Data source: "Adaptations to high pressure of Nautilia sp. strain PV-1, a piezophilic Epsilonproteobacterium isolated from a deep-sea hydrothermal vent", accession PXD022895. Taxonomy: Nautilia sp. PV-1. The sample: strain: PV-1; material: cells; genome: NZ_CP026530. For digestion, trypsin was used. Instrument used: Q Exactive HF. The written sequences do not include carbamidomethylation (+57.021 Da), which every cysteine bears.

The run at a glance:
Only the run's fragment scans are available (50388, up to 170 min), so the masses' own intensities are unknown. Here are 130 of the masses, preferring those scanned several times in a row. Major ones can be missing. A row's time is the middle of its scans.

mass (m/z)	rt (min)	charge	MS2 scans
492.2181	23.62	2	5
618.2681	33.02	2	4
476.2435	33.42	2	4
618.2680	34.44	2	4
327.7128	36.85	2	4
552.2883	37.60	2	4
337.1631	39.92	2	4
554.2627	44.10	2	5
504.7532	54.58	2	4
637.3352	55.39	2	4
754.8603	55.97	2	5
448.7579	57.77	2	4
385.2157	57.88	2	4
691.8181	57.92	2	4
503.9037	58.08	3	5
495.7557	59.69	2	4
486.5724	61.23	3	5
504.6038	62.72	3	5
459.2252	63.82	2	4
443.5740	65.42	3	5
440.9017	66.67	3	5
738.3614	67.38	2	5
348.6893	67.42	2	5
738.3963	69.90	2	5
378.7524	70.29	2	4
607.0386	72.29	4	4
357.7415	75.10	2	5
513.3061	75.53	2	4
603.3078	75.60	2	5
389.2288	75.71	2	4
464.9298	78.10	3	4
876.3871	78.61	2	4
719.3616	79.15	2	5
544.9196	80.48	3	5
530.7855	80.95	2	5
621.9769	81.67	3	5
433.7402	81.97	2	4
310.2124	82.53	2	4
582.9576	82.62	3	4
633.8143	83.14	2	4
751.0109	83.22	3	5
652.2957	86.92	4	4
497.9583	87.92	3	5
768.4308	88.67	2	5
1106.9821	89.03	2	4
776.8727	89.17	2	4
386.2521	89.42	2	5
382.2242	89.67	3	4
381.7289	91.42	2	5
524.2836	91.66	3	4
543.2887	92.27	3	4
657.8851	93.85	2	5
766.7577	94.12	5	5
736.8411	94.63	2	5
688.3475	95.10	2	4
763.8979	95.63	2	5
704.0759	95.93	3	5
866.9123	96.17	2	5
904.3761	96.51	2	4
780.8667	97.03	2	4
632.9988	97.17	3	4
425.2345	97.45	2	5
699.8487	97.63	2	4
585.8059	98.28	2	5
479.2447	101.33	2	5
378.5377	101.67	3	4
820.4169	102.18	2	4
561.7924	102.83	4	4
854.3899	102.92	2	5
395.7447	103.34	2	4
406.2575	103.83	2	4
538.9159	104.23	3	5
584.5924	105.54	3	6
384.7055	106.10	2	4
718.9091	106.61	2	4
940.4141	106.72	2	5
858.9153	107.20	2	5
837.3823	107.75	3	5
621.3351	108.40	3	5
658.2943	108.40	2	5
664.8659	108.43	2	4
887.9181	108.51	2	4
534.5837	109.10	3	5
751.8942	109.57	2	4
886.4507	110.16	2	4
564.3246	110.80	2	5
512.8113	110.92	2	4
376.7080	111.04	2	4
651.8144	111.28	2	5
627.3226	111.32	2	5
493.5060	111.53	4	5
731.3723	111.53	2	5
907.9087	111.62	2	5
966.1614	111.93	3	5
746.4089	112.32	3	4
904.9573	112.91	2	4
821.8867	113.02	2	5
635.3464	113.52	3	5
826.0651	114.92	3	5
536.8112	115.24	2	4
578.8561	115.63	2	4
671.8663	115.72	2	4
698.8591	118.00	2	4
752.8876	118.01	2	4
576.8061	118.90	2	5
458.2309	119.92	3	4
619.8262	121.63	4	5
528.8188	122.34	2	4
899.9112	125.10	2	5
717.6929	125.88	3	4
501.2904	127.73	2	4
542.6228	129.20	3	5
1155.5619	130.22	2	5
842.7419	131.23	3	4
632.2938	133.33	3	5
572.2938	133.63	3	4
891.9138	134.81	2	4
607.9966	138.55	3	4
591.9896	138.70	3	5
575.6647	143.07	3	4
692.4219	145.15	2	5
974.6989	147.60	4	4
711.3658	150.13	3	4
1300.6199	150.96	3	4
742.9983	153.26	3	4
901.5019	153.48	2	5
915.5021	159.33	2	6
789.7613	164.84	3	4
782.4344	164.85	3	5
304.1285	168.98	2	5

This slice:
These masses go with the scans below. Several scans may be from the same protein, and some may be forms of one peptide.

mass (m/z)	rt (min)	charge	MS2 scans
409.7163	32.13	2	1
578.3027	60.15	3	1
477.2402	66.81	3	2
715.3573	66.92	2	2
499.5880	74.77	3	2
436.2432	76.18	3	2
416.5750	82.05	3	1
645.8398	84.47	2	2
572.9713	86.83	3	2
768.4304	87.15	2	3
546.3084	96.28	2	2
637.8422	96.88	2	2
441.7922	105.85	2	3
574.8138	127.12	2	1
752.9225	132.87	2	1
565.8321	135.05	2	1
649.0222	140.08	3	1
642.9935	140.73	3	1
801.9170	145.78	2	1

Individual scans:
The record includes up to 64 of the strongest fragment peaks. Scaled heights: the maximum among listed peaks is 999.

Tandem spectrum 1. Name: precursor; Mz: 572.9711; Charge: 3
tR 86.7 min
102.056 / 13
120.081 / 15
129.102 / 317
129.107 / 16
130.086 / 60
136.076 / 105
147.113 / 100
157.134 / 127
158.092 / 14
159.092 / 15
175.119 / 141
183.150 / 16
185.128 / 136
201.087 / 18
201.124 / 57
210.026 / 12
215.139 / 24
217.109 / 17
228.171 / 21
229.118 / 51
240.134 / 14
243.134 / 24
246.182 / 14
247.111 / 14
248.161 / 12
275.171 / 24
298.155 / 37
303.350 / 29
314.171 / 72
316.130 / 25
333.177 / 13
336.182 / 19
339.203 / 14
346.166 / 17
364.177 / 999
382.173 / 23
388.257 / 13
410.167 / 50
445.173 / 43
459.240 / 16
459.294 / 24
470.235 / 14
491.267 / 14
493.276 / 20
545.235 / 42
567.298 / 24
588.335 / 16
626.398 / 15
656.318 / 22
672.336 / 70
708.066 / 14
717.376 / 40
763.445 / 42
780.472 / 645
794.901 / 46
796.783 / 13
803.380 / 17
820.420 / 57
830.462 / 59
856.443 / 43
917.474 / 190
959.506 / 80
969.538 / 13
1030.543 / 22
Sequence: KWEEVKPSLENMVK
P(correct): 0.99
Peak annotations: 147.113 (y1) | 246.182 (y2) | 491.267 (y4) | 820.420 (y7) | 917.474 (y8) | 459.240 (y8(2+)) | 794.901 (y13(2+)) | 158.092 (b2(2+)) | 672.336 (b5) | 129.102 (y1-H2O) | 130.086 (y1-NH3) | 228.171 (y2-H2O) | 298.155 (b2-NH3) | 567.298 (precursor-NH3(3+)) | 102.056 (Imm-E) | 159.092 (Imm-W)
Probable second peptide in the scan: LAELEEALQK (2+, m/z 572.32): 185.128 (b2) | 275.171 (y2) | 314.171 (b3) | 388.257 (y3) | 459.294 (y4) | 588.335 (y5) | 717.376 (y6) | 830.462 (y7) | 959.506 (y8) | 1030.543 (y9)

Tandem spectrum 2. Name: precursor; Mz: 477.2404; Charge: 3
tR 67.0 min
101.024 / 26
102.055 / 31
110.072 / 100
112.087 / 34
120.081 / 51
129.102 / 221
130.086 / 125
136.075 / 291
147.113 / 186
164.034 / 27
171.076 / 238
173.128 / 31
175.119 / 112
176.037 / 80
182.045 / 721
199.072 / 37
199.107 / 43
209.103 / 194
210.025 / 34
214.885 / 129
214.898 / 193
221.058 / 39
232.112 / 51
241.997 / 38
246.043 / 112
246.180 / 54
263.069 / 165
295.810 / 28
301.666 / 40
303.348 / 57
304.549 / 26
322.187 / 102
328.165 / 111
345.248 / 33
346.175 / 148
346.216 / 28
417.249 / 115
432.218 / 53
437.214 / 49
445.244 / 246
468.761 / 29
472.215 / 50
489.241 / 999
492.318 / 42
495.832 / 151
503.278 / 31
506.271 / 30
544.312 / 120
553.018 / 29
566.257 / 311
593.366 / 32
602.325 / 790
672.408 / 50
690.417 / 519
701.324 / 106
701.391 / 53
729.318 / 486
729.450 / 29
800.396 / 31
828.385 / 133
Sequence: AHLDEYVIGQER
P(correct): 0.99
Peak annotations: 175.119 (y1) | 432.218 (y3) | 489.241 (y4) | 602.325 (y5) | 301.666 (y5(2+)) | 701.391 (y6) | 209.103 (b2) | 322.187 (b3) | 437.214 (b4) | 566.257 (b5) | 729.318 (b6) | 828.385 (b7) | 472.215 (y4-NH3) | 701.324 (a6) | 800.396 (a7) | 102.055 (Imm-E) | 110.072 (Imm-H) | 112.087 (Imm-R-NH3) | 136.075 (Imm-Y)

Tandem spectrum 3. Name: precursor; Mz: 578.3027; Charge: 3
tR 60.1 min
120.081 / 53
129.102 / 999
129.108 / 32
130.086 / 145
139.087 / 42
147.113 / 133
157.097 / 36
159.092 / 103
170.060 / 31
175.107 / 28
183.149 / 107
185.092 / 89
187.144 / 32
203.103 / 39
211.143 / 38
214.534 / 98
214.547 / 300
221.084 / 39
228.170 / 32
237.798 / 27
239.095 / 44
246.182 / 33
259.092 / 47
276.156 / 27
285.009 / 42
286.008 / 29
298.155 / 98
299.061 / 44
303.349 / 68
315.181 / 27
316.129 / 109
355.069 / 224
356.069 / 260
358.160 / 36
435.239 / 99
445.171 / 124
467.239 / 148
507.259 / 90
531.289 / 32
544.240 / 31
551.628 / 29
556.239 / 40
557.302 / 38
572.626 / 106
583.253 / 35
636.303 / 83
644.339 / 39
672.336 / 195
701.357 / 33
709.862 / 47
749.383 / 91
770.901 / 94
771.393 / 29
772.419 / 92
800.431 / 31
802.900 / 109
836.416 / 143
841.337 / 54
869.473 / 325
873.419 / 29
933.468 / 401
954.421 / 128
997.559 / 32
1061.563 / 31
Against scan 1, this peptide measures about 15.99 Da heavier. Recurring here: scan 1's b5, y1 and y2. Shifted by that mass, divided by the ion's charge: that scan's y4 to 507.259, y7 to 836.416, y8 to 933.468, y8(2+) to 467.239, y13(2+) to 802.900.
Sequence: KWEEVKPSLENM[Oxidation]VK
P(correct): 0.99
Peak annotations: 147.113 (y1) | 246.182 (y2) | 507.259 (y4) | 636.303 (y5) | 749.383 (y6) | 836.416 (y7) | 933.468 (y8) | 467.239 (y8(2+)) | 1061.563 (y9) | 531.289 (y9(2+)) | 709.862 (y12(2+)) | 802.900 (y13(2+)) | 315.181 (b2) | 672.336 (b5) | 800.431 (b6) | 129.102 (y1-H2O) | 130.086 (y1-NH3) | 228.170 (y2-H2O) | 772.419 (y7-CH4SO) | 869.473 (y8-CH4SO) | 435.239 (y8-CH4SO(2+)) | 701.357 (y12-NH3(2+)) | 770.901 (y13-CH4SO(2+)) | 298.155 (b2-NH3) | 556.239 (b4-NH3) | 644.339 (a5) | 572.626 (precursor-NH3(3+)) | 358.160 (internal EEV) | 445.171 (internal WEE) | 544.240 (internal WEEV) | 159.092 (Imm-W)

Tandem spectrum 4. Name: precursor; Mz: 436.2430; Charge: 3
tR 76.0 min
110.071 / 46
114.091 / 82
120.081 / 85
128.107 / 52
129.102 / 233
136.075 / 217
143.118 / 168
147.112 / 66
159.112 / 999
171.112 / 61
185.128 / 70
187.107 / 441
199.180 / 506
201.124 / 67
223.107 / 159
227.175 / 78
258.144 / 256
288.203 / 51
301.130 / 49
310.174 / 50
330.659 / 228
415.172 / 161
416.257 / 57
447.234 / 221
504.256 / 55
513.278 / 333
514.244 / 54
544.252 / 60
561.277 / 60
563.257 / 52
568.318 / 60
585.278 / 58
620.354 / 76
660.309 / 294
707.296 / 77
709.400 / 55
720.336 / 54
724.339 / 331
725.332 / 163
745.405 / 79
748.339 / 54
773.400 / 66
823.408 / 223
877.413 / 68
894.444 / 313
Sequence: IISVAVYNHYK
P(correct): 0.99
Peak annotations: 147.112 (y1) | 310.174 (y2) | 447.234 (y3) | 561.277 (y4) | 724.339 (y5) | 823.408 (y6) | 894.444 (y7) | 227.175 (b2) | 129.102 (y1-H2O) | 544.252 (y4-NH3) | 877.413 (y7-NH3) | 199.180 (a2) | 258.144 (internal SVA) | 415.172 (internal YNH) | 110.071 (Imm-H) | 136.075 (Imm-Y)

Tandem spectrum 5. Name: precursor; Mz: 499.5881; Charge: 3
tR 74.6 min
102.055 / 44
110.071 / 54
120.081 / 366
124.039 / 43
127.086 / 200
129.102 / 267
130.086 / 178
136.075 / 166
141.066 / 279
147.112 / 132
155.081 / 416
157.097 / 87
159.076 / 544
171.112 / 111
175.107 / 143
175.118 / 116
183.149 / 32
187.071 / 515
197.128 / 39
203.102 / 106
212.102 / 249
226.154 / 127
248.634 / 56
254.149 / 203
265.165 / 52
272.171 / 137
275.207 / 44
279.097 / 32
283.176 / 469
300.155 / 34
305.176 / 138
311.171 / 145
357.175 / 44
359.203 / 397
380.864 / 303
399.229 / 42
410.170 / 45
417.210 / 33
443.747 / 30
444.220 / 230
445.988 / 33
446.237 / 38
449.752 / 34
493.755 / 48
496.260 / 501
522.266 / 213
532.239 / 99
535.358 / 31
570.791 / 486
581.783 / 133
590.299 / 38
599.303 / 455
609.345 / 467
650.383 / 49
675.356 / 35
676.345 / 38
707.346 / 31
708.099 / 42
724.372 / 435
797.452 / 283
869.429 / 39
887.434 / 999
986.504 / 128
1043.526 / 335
Sequence: GEIGPGVYDIHSPR
P(correct): 0.99
Peak annotations: 175.118 (y1) | 272.171 (y2) | 359.203 (y3) | 496.260 (y4) | 248.634 (y4(2+)) | 609.345 (y5) | 305.176 (y5(2+)) | 724.372 (y6) | 887.434 (y7) | 444.220 (y7(2+)) | 986.504 (y8) | 493.755 (y8(2+)) | 1043.526 (y9) | 522.266 (y9(2+)) | 570.791 (y10(2+)) | 599.303 (y11(2+)) | 187.071 (b2) | 300.155 (b3) | 357.175 (b4) | 707.346 (y6-NH3) | 869.429 (y7-H2O) | 590.299 (y11-H2O(2+)) | 159.076 (a2) | 127.086 (internal GP-CO) | 129.102 (internal GV-CO) | 155.081 (internal GP) | 157.097 (internal GV) | 171.112 (internal IG) | 212.102 (internal GPG) | 254.149 (internal PGV) | 279.097 (internal YD) | 311.171 (internal GPGV) | 417.210 (internal PGVY) | 532.239 (internal PGVYD) | 102.055 (Imm-E) | 110.071 (Imm-H) | 136.075 (Imm-Y)

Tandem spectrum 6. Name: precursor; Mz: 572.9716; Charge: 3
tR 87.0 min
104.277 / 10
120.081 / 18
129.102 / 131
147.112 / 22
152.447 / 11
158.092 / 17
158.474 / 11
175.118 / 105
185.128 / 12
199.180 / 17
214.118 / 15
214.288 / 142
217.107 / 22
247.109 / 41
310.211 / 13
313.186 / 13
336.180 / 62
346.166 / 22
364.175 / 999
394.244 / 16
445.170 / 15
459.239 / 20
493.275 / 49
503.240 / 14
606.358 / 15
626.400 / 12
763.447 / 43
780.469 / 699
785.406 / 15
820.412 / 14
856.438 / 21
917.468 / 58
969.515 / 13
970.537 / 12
The same precursor as scan 1 and at about the same time. Recurring here: that scan's b2(2+), y1, y7, y8 and y8(2+).
Sequence: KWEEVKPSLENMVK
P(correct): 0.90
Peak annotations: 147.112 (y1) | 820.412 (y7) | 917.468 (y8) | 459.239 (y8(2+)) | 158.092 (b2(2+)) | 129.102 (y1-H2O)

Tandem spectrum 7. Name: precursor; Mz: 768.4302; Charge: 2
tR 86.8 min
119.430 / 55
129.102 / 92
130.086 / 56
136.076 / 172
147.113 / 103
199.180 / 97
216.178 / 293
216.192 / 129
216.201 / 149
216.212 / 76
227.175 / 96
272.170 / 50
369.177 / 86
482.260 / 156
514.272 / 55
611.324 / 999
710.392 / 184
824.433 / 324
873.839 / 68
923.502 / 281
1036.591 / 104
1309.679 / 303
Sequence: IIEGSIVNVPPQGGR
P(correct): 0.99
Peak annotations: 514.272 (y5) | 611.324 (y6) | 710.392 (y7) | 824.433 (y8) | 923.502 (y9) | 1036.591 (y10) | 1309.679 (y13) | 227.175 (b2) | 482.260 (b5-H2O) | 199.180 (a2)

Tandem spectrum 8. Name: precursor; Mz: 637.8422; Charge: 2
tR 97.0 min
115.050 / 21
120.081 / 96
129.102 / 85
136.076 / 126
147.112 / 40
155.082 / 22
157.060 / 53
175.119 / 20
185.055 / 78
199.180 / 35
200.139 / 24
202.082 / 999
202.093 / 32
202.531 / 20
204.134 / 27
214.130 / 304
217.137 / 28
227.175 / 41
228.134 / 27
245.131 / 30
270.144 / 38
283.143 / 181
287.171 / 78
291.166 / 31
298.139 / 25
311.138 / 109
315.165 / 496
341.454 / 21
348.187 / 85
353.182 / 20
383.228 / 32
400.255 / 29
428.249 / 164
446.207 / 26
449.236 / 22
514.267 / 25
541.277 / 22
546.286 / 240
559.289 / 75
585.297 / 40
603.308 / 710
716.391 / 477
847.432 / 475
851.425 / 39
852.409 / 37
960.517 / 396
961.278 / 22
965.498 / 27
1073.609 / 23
Sequence: SNILMIGPTGSGK
P(correct): 0.99
Peak annotations: 147.112 (y1) | 204.134 (y2) | 291.166 (y3) | 348.187 (y4) | 449.236 (y5) | 546.286 (y6) | 603.308 (y7) | 716.391 (y8) | 847.432 (y9) | 960.517 (y10) | 1073.609 (y11) | 202.082 (b2) | 315.165 (b3) | 428.249 (b4) | 559.289 (b5) | 129.102 (y1-H2O) | 585.297 (y7-H2O) | 185.055 (b2-NH3) | 298.139 (b3-NH3) | 541.277 (b5-H2O) | 287.171 (a3) | 400.255 (a4) | 155.082 (internal GP) | 199.180 (internal IL-CO) | 200.139 (internal NI-CO) | 217.137 (internal LM-CO) | 227.175 (internal IL) | 228.134 (internal NI) | 245.131 (internal LM)

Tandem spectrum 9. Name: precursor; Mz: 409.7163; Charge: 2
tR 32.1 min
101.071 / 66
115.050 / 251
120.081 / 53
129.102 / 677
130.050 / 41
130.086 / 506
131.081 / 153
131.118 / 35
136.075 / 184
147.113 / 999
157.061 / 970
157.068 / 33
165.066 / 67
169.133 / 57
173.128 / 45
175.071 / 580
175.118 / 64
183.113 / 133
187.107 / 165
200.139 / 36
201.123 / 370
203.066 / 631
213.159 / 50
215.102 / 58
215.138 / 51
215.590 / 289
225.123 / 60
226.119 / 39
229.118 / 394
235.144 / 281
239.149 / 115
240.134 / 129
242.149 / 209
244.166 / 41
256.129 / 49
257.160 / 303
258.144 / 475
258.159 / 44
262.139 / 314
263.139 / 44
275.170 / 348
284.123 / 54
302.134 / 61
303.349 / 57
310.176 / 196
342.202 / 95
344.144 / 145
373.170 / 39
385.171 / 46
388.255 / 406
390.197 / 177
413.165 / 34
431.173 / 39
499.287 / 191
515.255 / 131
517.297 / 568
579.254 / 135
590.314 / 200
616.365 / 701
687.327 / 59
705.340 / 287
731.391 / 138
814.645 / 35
Sequence: SDVEIQK
P(correct): 0.99
Peak annotations: 147.113 (y1) | 275.170 (y2) | 388.255 (y3) | 517.297 (y4) | 616.365 (y5) | 731.391 (y6) | 203.066 (b2) | 302.134 (b3) | 431.173 (b4) | 129.102 (y1-H2O) | 130.086 (y1-NH3) | 257.160 (y2-H2O) | 258.144 (y2-NH3) | 499.287 (y4-H2O) | 284.123 (b3-H2O) | 413.165 (b4-H2O) | 175.071 (a2) | 187.107 (internal DV-CO) | 201.123 (internal VE-CO) | 215.102 (internal DV) | 229.118 (internal VE) | 242.149 (internal IQ) | 342.202 (internal VEI) | 344.144 (internal DVE) | 101.071 (Imm-Q)

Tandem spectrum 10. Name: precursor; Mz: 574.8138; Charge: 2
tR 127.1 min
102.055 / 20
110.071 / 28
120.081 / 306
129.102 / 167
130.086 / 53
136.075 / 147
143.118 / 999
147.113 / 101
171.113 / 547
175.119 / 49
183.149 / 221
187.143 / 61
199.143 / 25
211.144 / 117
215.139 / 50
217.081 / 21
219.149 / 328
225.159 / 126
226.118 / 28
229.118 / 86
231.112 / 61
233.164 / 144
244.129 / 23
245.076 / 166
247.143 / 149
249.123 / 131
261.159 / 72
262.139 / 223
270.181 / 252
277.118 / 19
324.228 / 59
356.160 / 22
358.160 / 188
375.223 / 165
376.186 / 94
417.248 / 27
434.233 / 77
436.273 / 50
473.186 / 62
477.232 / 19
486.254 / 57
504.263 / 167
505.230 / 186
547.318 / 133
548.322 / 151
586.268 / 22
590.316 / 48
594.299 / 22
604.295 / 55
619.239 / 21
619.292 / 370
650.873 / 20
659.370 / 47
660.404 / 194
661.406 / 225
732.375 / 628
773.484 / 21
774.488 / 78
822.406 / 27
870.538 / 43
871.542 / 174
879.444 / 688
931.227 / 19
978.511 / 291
Sequence: GIVFIDEIDK
P(correct): 0.99
Peak annotations: 147.113 (y1) | 262.139 (y2) | 375.223 (y3) | 504.263 (y4) | 619.292 (y5) | 732.375 (y6) | 879.444 (y7) | 978.511 (y8) | 171.113 (b2) | 270.181 (b3) | 417.248 (b4) | 129.102 (y1-H2O) | 130.086 (y1-NH3) | 244.129 (y2-H2O) | 486.254 (y4-H2O) | 143.118 (a2) | 217.081 (internal DE-CO) | 219.149 (internal VF-CO) | 229.118 (internal ID) | 233.164 (internal FI-CO) | 245.076 (internal DE) | 247.143 (internal VF) | 261.159 (internal FI) | 358.160 (internal IDE) | 376.186 (internal FID) | 473.186 (internal DEID) | 505.230 (internal FIDE) | 102.055 (Imm-E) | 120.081 (Imm-F)
Probable second peptide in the scan: EFPIILTTGR (2+, m/z 573.83): 175.119 (y1) | 277.118 (b2) | 434.233 (y4) | 547.318 (y5) | 660.404 (y6) | 773.484 (y7) | 870.538 (y8)

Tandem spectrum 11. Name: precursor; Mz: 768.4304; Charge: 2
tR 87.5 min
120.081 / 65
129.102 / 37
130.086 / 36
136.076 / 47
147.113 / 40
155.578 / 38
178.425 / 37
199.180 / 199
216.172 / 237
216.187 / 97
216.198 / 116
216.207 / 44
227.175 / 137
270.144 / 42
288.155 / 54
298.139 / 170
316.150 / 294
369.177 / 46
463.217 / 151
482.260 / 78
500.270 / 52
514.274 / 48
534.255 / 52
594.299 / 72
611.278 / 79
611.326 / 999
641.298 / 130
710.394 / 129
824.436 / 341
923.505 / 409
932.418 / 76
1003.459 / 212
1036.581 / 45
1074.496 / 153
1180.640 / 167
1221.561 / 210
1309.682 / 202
The same precursor as scan 7. Recurring here: scan 7's b2, y5, y6, y7, y8, y9, y10 and y13.
Sequence: IIEGSIVNVPPQGGR
P(correct): 0.99
Peak annotations: 514.274 (y5) | 611.326 (y6) | 710.394 (y7) | 824.436 (y8) | 923.505 (y9) | 1036.581 (y10) | 1180.640 (y12) | 1309.682 (y13) | 227.175 (b2) | 500.270 (b5) | 594.299 (y6-NH3) | 482.260 (b5-H2O) | 199.180 (a2)

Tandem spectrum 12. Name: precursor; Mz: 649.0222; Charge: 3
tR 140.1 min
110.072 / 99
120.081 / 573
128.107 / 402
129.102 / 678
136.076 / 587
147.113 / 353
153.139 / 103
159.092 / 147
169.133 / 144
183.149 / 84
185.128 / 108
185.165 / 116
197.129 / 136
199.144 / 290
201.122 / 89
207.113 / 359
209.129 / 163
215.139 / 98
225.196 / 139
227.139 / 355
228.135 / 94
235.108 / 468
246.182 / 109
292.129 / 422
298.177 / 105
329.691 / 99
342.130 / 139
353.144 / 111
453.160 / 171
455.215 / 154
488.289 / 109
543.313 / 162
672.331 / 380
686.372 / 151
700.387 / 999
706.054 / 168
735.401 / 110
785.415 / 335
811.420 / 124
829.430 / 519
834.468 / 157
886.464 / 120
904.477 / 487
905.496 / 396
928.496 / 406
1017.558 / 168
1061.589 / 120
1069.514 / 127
Sequence: LTKDDIFALVEPEDLVK
P(correct): 0.99
Peak annotations: 147.113 (y1) | 246.182 (y2) | 700.387 (y6) | 829.430 (y7) | 928.496 (y8) | 215.139 (b2) | 686.372 (b6) | 904.477 (b8) | 1017.558 (b9) | 129.102 (y1-H2O) | 811.420 (y7-H2O) | 735.401 (y13-H2O(2+)) | 197.129 (b2-H2O) | 886.464 (b8-H2O) | 342.130 (internal PED) | 455.215 (internal VEPE) | 120.081 (Imm-F)

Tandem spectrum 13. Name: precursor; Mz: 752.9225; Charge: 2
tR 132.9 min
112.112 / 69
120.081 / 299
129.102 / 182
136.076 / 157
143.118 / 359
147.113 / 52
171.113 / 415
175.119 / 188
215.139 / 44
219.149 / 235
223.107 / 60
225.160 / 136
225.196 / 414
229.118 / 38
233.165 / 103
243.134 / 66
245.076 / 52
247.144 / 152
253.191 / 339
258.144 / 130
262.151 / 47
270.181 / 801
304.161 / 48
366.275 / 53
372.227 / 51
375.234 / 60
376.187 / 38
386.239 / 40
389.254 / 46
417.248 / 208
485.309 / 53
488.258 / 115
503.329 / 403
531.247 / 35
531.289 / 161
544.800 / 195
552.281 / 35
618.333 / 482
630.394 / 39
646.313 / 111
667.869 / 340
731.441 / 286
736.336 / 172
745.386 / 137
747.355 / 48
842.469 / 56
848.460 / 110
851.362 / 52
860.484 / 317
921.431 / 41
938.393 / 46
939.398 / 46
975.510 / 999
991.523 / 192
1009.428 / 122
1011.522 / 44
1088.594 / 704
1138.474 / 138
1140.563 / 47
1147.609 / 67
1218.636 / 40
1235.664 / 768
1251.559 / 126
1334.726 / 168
Compared with scan 10, this peptide measures about 356.22 Da heavier. Recurring here: scan 10's b2, b3 and b4. Moved by the same mass: that scan's y1 to 503.329 (y4 here), y3 to 731.441 (y6 here), y4 to 860.484 (y7 here), y5 to 975.510 (y8 here), y6 to 1088.594 (y9 here).
Sequence: GIVFIDEIDKISR
P(correct): 0.99
Peak annotations: 175.119 (y1) | 262.151 (y2) | 375.234 (y3) | 503.329 (y4) | 731.441 (y6) | 860.484 (y7) | 975.510 (y8) | 488.258 (y8(2+)) | 1088.594 (y9) | 544.800 (y9(2+)) | 1235.664 (y10) | 618.333 (y10(2+)) | 1334.726 (y11) | 667.869 (y11(2+)) | 171.113 (b2) | 270.181 (b3) | 417.248 (b4) | 842.469 (y7-H2O) | 1218.636 (y10-NH3) | 143.118 (a2) | 389.254 (a4) | 215.139 (internal EI-CO) | 219.149 (internal VF-CO) | 229.118 (internal ID) | 243.134 (internal EI) | 245.076 (internal DE) | 247.144 (internal VF) | 376.187 (internal FID) | 120.081 (Imm-F)

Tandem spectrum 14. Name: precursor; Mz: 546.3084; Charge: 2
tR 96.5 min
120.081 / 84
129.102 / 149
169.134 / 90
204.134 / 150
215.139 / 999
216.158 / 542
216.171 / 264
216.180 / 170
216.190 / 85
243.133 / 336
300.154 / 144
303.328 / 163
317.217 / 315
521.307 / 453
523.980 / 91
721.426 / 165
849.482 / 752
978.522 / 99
Sequence: LEGATVGFLGK
P(correct): 0.99
Peak annotations: 204.134 (y2) | 317.217 (y3) | 521.307 (y5) | 721.426 (y7) | 849.482 (y9) | 978.522 (y10) | 243.133 (b2) | 300.154 (b3) | 129.102 (y1-H2O) | 215.139 (a2) | 120.081 (Imm-F)

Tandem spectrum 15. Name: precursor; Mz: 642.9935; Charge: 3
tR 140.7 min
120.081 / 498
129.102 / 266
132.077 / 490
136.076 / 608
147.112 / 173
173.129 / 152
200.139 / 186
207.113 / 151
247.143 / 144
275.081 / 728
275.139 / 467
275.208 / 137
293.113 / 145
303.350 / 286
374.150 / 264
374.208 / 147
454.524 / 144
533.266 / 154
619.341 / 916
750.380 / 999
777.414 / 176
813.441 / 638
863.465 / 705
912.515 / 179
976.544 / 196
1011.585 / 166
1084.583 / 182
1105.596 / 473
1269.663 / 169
Sequence: NCVLTAYEIIM[Oxidation]GAAEKK
P(correct): 0.99
Peak annotations: 147.112 (y1) | 275.208 (y2) | 750.380 (y7) | 863.465 (y8) | 976.544 (y9) | 1105.596 (y10) | 777.414 (y14(2+)) | 275.081 (b2) | 374.150 (b3) | 129.102 (y1-H2O) | 293.113 (internal YE) | 374.208 (internal IIM[Oxidation]) | 136.076 (Imm-Y)

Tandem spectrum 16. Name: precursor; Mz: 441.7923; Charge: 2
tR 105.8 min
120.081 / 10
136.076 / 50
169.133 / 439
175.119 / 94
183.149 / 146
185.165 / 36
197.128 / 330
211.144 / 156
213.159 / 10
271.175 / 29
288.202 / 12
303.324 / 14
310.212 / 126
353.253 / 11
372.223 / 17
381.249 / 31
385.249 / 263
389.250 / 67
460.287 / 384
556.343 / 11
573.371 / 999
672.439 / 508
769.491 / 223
Sequence: LPVIATLR
P(correct): 0.99
Peak annotations: 175.119 (y1) | 288.202 (y2) | 389.250 (y3) | 460.287 (y4) | 573.371 (y5) | 672.439 (y6) | 769.491 (y7) | 385.249 (y7(2+)) | 211.144 (b2) | 310.212 (b3) | 271.175 (y2-NH3) | 372.223 (y3-NH3) | 556.343 (y5-NH3) | 183.149 (a2) | 169.133 (internal PV-CO) | 185.165 (internal VI-CO) | 197.128 (internal PV) | 213.159 (internal VI) | 381.249 (internal PVIA)

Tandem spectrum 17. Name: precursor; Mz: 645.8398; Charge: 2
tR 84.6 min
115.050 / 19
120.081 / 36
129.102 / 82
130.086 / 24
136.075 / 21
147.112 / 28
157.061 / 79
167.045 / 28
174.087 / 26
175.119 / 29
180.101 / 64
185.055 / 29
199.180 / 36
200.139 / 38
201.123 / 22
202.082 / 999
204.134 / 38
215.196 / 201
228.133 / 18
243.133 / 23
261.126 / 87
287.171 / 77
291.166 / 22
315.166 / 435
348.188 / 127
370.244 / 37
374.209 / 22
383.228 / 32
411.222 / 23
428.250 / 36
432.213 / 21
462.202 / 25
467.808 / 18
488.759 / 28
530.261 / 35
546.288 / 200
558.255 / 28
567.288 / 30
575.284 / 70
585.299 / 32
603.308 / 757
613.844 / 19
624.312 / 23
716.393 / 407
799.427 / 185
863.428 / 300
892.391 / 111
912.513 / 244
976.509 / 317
Compared with scan 8, the neutral mass is about 16.00 Da heavier. The peaks in common include that scan's b4, y1, y2, y3, y4, y6, y7 and y8. Shifted by that mass: that scan's b5 to 575.284, y9 to 863.428, y10 to 976.509.
Sequence: SNILM[Oxidation]IGPTGSGK
P(correct): 0.99
Peak annotations: 147.112 (y1) | 204.134 (y2) | 291.166 (y3) | 348.188 (y4) | 546.288 (y6) | 603.308 (y7) | 716.393 (y8) | 863.428 (y9) | 432.213 (y9(2+)) | 976.509 (y10) | 488.759 (y10(2+)) | 202.082 (b2) | 315.166 (b3) | 428.250 (b4) | 575.284 (b5) | 129.102 (y1-H2O) | 130.086 (y1-NH3) | 585.299 (y7-H2O) | 799.427 (y9-CH4SO) | 912.513 (y10-CH4SO) | 185.055 (b2-NH3) | 411.222 (b4-NH3) | 558.255 (b5-NH3) | 174.087 (a2) | 287.171 (a3) | 613.844 (precursor-CH4SO(2+)) | 200.139 (internal NI-CO) | 228.133 (internal NI) | 261.126 (internal LM[Oxidation]) | 374.209 (internal ILM[Oxidation])

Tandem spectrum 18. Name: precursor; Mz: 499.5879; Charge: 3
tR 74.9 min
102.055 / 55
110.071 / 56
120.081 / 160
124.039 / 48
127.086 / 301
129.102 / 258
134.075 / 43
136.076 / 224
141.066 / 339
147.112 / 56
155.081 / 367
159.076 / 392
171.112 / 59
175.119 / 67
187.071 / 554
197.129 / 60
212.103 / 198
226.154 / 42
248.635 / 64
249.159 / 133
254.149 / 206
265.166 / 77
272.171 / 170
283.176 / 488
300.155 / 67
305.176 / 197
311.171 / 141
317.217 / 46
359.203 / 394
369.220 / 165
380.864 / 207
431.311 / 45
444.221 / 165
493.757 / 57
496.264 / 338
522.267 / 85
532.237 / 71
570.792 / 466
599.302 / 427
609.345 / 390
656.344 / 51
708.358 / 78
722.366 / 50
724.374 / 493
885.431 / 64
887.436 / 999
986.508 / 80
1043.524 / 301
Same precursor as scan 5 and at about the same time. The peaks in common include scan 5's y7, y7(2+), y8, y8(2+), y9, y9(2+), y10(2+) and y11(2+).
Sequence: GEIGPGVYDIHSPR
P(correct): 0.99
Peak annotations: 175.119 (y1) | 272.171 (y2) | 359.203 (y3) | 496.264 (y4) | 248.635 (y4(2+)) | 609.345 (y5) | 305.176 (y5(2+)) | 724.374 (y6) | 887.436 (y7) | 444.221 (y7(2+)) | 986.508 (y8) | 493.757 (y8(2+)) | 1043.524 (y9) | 522.267 (y9(2+)) | 570.792 (y10(2+)) | 599.302 (y11(2+)) | 187.071 (b2) | 300.155 (b3) | 159.076 (a2) | 127.086 (internal GP-CO) | 155.081 (internal GP) | 171.112 (internal IG) | 212.103 (internal GPG) | 254.149 (internal PGV) | 311.171 (internal GPGV) | 532.237 (internal PGVYD) | 102.055 (Imm-E) | 110.071 (Imm-H) | 136.076 (Imm-Y)

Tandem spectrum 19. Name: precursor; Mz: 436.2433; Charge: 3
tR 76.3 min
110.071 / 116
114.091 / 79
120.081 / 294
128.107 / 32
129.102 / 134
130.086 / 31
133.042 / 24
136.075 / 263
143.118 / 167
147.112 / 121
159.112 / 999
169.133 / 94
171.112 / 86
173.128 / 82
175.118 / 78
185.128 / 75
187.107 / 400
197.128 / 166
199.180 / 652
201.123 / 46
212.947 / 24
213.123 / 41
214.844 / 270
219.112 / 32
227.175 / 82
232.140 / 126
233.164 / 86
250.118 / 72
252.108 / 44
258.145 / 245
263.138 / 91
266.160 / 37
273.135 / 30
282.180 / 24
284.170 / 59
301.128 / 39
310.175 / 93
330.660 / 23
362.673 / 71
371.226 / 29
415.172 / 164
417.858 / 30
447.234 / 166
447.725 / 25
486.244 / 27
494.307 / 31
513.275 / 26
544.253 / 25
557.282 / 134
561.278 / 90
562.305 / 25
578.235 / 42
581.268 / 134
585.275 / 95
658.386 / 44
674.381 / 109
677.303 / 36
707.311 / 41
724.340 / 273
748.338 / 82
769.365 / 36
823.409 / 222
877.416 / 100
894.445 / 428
Same precursor as scan 4 and at about the same time. Shared peaks include that scan's b2, y1, y2, y3, y4, y5, y6 and y7.
Sequence: IISVAVYNHYK
P(correct): 0.99
Peak annotations: 147.112 (y1) | 310.175 (y2) | 447.234 (y3) | 561.278 (y4) | 724.340 (y5) | 362.673 (y5(2+)) | 823.409 (y6) | 894.445 (y7) | 447.725 (y7(2+)) | 227.175 (b2) | 129.102 (y1-H2O) | 130.086 (y1-NH3) | 544.253 (y4-NH3) | 707.311 (y5-NH3) | 877.416 (y7-NH3) | 199.180 (a2) | 258.145 (internal SVA) | 371.226 (internal ISVA) | 415.172 (internal YNH) | 578.235 (internal YNHY) | 110.071 (Imm-H) | 136.075 (Imm-Y)

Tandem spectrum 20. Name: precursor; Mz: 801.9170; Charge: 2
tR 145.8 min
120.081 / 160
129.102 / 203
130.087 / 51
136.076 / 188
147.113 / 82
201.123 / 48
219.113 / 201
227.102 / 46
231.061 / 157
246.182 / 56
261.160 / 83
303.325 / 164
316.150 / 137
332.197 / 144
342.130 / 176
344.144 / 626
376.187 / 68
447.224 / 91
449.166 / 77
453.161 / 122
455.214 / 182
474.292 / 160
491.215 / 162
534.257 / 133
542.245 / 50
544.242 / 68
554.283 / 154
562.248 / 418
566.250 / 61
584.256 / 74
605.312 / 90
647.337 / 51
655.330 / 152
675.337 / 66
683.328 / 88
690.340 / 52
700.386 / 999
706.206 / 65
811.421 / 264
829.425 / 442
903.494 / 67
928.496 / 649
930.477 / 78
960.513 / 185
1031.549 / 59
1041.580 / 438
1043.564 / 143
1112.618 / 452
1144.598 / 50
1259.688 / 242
Relative to scan 12, this peptide measures about 342.23 Da lighter. Shared peaks include that scan's y1, y2, y6, y7 and y8. Shifted by that mass: scan 12's b6 to 344.144 (b3 here), b8 to 562.248 (b5 here), b9 to 675.337 (b6 here).
Sequence: DDIFALVEPEDLVK
P(correct): 0.99
Peak annotations: 147.113 (y1) | 246.182 (y2) | 474.292 (y4) | 700.386 (y6) | 829.425 (y7) | 928.496 (y8) | 1041.580 (y9) | 1112.618 (y10) | 1259.688 (y11) | 231.061 (b2) | 344.144 (b3) | 491.215 (b4) | 562.248 (b5) | 675.337 (b6) | 129.102 (y1-H2O) | 130.087 (y1-NH3) | 811.421 (y7-H2O) | 544.242 (b5-H2O) | 316.150 (a3) | 534.257 (a5) | 647.337 (a6) | 219.113 (internal FA) | 227.102 (internal EP) | 261.160 (internal IF) | 332.197 (internal IFA) | 342.130 (internal PED) | 376.187 (internal DIF) | 447.224 (internal DIFA) | 455.214 (internal VEPE) | 554.283 (internal PEDLV) | 120.081 (Imm-F)

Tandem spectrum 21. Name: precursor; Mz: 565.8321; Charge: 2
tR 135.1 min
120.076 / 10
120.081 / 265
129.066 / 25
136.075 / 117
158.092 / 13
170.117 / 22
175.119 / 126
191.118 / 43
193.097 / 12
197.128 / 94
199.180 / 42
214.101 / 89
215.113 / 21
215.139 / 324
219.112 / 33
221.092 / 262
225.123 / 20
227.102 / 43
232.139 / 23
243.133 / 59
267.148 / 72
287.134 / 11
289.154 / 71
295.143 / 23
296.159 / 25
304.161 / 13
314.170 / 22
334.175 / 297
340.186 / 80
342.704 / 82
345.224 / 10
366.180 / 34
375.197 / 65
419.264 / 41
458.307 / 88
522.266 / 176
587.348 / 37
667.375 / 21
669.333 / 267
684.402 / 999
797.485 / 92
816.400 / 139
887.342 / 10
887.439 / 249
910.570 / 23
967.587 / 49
Sequence: YGLIPELIGR
P(correct): 0.99
Peak annotations: 175.119 (y1) | 232.139 (y2) | 345.224 (y3) | 458.307 (y4) | 587.348 (y5) | 684.402 (y6) | 342.704 (y6(2+)) | 797.485 (y7) | 910.570 (y8) | 967.587 (y9) | 221.092 (b2) | 334.175 (b3) | 158.092 (y1-NH3) | 215.113 (y2-NH3) | 667.375 (y6-NH3) | 193.097 (a2) | 215.139 (internal EL-CO) | 225.123 (internal EL-H2O) | 227.102 (internal PE) | 243.133 (internal EL) | 340.186 (internal IPE) | 136.075 (Imm-Y)

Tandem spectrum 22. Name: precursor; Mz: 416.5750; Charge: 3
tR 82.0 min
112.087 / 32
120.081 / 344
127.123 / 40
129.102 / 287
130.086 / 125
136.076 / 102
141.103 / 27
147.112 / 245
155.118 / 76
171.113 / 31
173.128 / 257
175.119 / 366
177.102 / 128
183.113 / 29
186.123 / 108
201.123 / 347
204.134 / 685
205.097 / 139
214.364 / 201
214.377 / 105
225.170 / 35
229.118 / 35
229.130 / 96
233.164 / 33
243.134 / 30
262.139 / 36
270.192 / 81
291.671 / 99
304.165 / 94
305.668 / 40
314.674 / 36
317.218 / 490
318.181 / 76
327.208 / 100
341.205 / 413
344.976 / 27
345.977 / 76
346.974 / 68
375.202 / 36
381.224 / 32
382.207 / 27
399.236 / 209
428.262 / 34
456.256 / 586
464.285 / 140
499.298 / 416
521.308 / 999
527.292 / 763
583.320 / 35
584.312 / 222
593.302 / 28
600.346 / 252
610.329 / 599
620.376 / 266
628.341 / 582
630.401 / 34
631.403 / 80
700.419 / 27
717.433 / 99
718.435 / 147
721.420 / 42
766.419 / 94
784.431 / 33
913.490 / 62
Against scan 14, the neutral mass is about 156.10 Da heavier. Shared peaks include that scan's y2, y3, y5 and y7. Moved by the same mass: that scan's b2 to 399.236 (b3 here), b3 to 456.256 (b4 here).
Sequence: RLEGATVGFLGK
P(correct): 0.99
Peak annotations: 147.112 (y1) | 204.134 (y2) | 317.218 (y3) | 464.285 (y4) | 521.308 (y5) | 620.376 (y6) | 721.420 (y7) | 270.192 (b2) | 399.236 (b3) | 456.256 (b4) | 527.292 (b5) | 628.341 (b6) | 314.674 (b6(2+)) | 784.431 (b8) | 129.102 (y1-H2O) | 130.086 (y1-NH3) | 186.123 (y2-H2O) | 381.224 (b3-H2O) | 382.207 (b3-NH3) | 610.329 (b6-H2O) | 305.668 (b6-H2O(2+)) | 766.419 (b8-H2O) | 913.490 (b9-H2O) | 428.262 (a4) | 499.298 (a5) | 600.346 (a6) | 171.113 (internal LG) | 173.128 (internal TV-CO) | 177.102 (internal GF-CO) | 183.113 (internal TV-H2O) | 201.123 (internal TV) | 205.097 (internal GF) | 243.134 (internal LE) | 304.165 (internal VGF) | 318.181 (internal GFL) | 375.202 (internal GFLG) | 112.087 (Imm-R-NH3) | 120.081 (Imm-F)

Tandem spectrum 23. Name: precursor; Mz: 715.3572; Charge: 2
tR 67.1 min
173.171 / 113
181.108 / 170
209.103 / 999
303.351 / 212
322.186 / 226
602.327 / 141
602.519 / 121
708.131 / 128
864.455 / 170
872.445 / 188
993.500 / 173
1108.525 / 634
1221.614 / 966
Same neutral mass as scan 2, in a different charge state and at about the same time. Recurring here: that scan's b2, b3 and y5.
Sequence: AHLDEYVIGQER
P(correct): 0.90
Peak annotations: 602.327 (y5) | 864.455 (y7) | 993.500 (y8) | 1108.525 (y9) | 1221.614 (y10) | 209.103 (b2) | 322.186 (b3) | 181.108 (a2)

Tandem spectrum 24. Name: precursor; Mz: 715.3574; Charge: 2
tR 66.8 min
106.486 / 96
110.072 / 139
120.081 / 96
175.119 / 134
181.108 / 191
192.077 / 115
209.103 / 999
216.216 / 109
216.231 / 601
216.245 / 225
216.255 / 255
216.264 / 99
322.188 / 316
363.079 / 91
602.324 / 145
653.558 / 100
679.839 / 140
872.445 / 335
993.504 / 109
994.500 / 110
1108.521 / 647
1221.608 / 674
The same precursor as scan 23 and at about the same time. The peaks in common include that scan's b2, b3, y5, y8, y9 and y10.
Sequence: AHLDEYVIGQER
P(correct): 0.99
Peak annotations: 175.119 (y1) | 602.324 (y5) | 993.504 (y8) | 1108.521 (y9) | 1221.608 (y10) | 679.839 (y11(2+)) | 209.103 (b2) | 322.188 (b3) | 181.108 (a2) | 110.072 (Imm-H) | 994.500 (y8 isotope)

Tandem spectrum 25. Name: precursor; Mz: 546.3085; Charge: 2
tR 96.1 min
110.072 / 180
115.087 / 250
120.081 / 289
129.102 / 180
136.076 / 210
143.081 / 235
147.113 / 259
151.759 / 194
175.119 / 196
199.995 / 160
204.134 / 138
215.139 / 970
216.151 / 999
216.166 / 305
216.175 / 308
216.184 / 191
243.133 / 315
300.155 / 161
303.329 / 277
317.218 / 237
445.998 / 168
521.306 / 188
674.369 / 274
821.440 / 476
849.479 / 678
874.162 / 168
The same precursor as scan 14 and at about the same time. Shared peaks include that scan's b2, b3, y2, y3, y5 and y9.
Sequence: LEGATVGFLGK
P(correct): 0.99
Peak annotations: 147.113 (y1) | 204.134 (y2) | 317.218 (y3) | 521.306 (y5) | 849.479 (y9) | 243.133 (b2) | 300.155 (b3) | 129.102 (y1-H2O) | 215.139 (a2) | 120.081 (Imm-F)

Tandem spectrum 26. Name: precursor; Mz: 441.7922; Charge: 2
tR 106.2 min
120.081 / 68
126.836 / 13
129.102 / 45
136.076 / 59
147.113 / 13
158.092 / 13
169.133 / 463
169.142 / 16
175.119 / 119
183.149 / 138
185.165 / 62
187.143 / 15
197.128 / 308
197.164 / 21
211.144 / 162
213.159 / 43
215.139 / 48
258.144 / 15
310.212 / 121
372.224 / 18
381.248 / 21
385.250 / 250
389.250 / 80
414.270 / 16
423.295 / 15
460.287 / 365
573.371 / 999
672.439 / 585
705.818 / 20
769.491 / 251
The same precursor as scan 16 and at about the same time. Recurring here: that scan's b3, y1, y3, y4, y5, y6, y7 and y7(2+).
Sequence: LPVIATLR
P(correct): 0.99
Peak annotations: 175.119 (y1) | 389.250 (y3) | 460.287 (y4) | 573.371 (y5) | 672.439 (y6) | 769.491 (y7) | 385.250 (y7(2+)) | 211.144 (b2) | 310.212 (b3) | 423.295 (b4) | 158.092 (y1-NH3) | 372.224 (y3-NH3) | 183.149 (a2) | 169.133 (internal PV-CO) | 185.165 (internal VI-CO) | 187.143 (internal TL-CO) | 197.128 (internal PV) | 213.159 (internal VI) | 215.139 (internal TL) | 381.248 (internal PVIA)

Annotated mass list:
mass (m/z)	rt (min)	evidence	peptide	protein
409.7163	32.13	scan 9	SDVEIQK	clpX
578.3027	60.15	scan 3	KWEEVKPSLENM[Oxidation]VK	metE
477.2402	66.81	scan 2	AHLDEYVIGQER	clpX
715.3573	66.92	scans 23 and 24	AHLDEYVIGQER	clpX
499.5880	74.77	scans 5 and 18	GEIGPGVYDIHSPR	metE
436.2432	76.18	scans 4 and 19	IISVAVYNHYK	clpX
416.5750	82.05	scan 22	RLEGATVGFLGK	clpX
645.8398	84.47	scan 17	SNILM[Oxidation]IGPTGSGK	clpX
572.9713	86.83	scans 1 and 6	KWEEVKPSLENMVK	metE
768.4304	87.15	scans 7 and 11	IIEGSIVNVPPQGGR	clpX
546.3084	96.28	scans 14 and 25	LEGATVGFLGK	clpX
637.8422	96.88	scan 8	SNILMIGPTGSGK	clpX
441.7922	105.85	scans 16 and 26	LPVIATLR	clpX
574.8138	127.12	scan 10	GIVFIDEIDK	clpX
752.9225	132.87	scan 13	GIVFIDEIDKISR	clpX
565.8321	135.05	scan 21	YGLIPELIGR	clpX
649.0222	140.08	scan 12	LTKDDIFALVEPEDLVK	clpX
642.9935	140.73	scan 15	NCVLTAYEIIM[Oxidation]GAAEKK	clpX
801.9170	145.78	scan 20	DDIFALVEPEDLVK	clpX

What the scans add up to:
- Scans 1, 3, 5, 6 and 18: 2 peptides of 5-methyltetrahydropteroyltriglutamate--homocysteine methyltransferase (metE, B9L8D5, Nautilia profundicola). These scans cover residues 680-693 and 728-741 of its 751 residues.
- Scans 2, 4, 7, 8, 9, 10, 11, 12, 13, 14, 15, 16, 17, 19, 20, 21, 22, 23, 24, 25 and 26: 14 peptides of ATP-dependent Clp protease ATP-binding subunit ClpX (clpX, B9L773, Nautilia profundicola). These scans cover residues 31-47, 66-77, 81-91, 99-118, 172-184, 207-221, 254-265 and 270-304 of its 407 residues.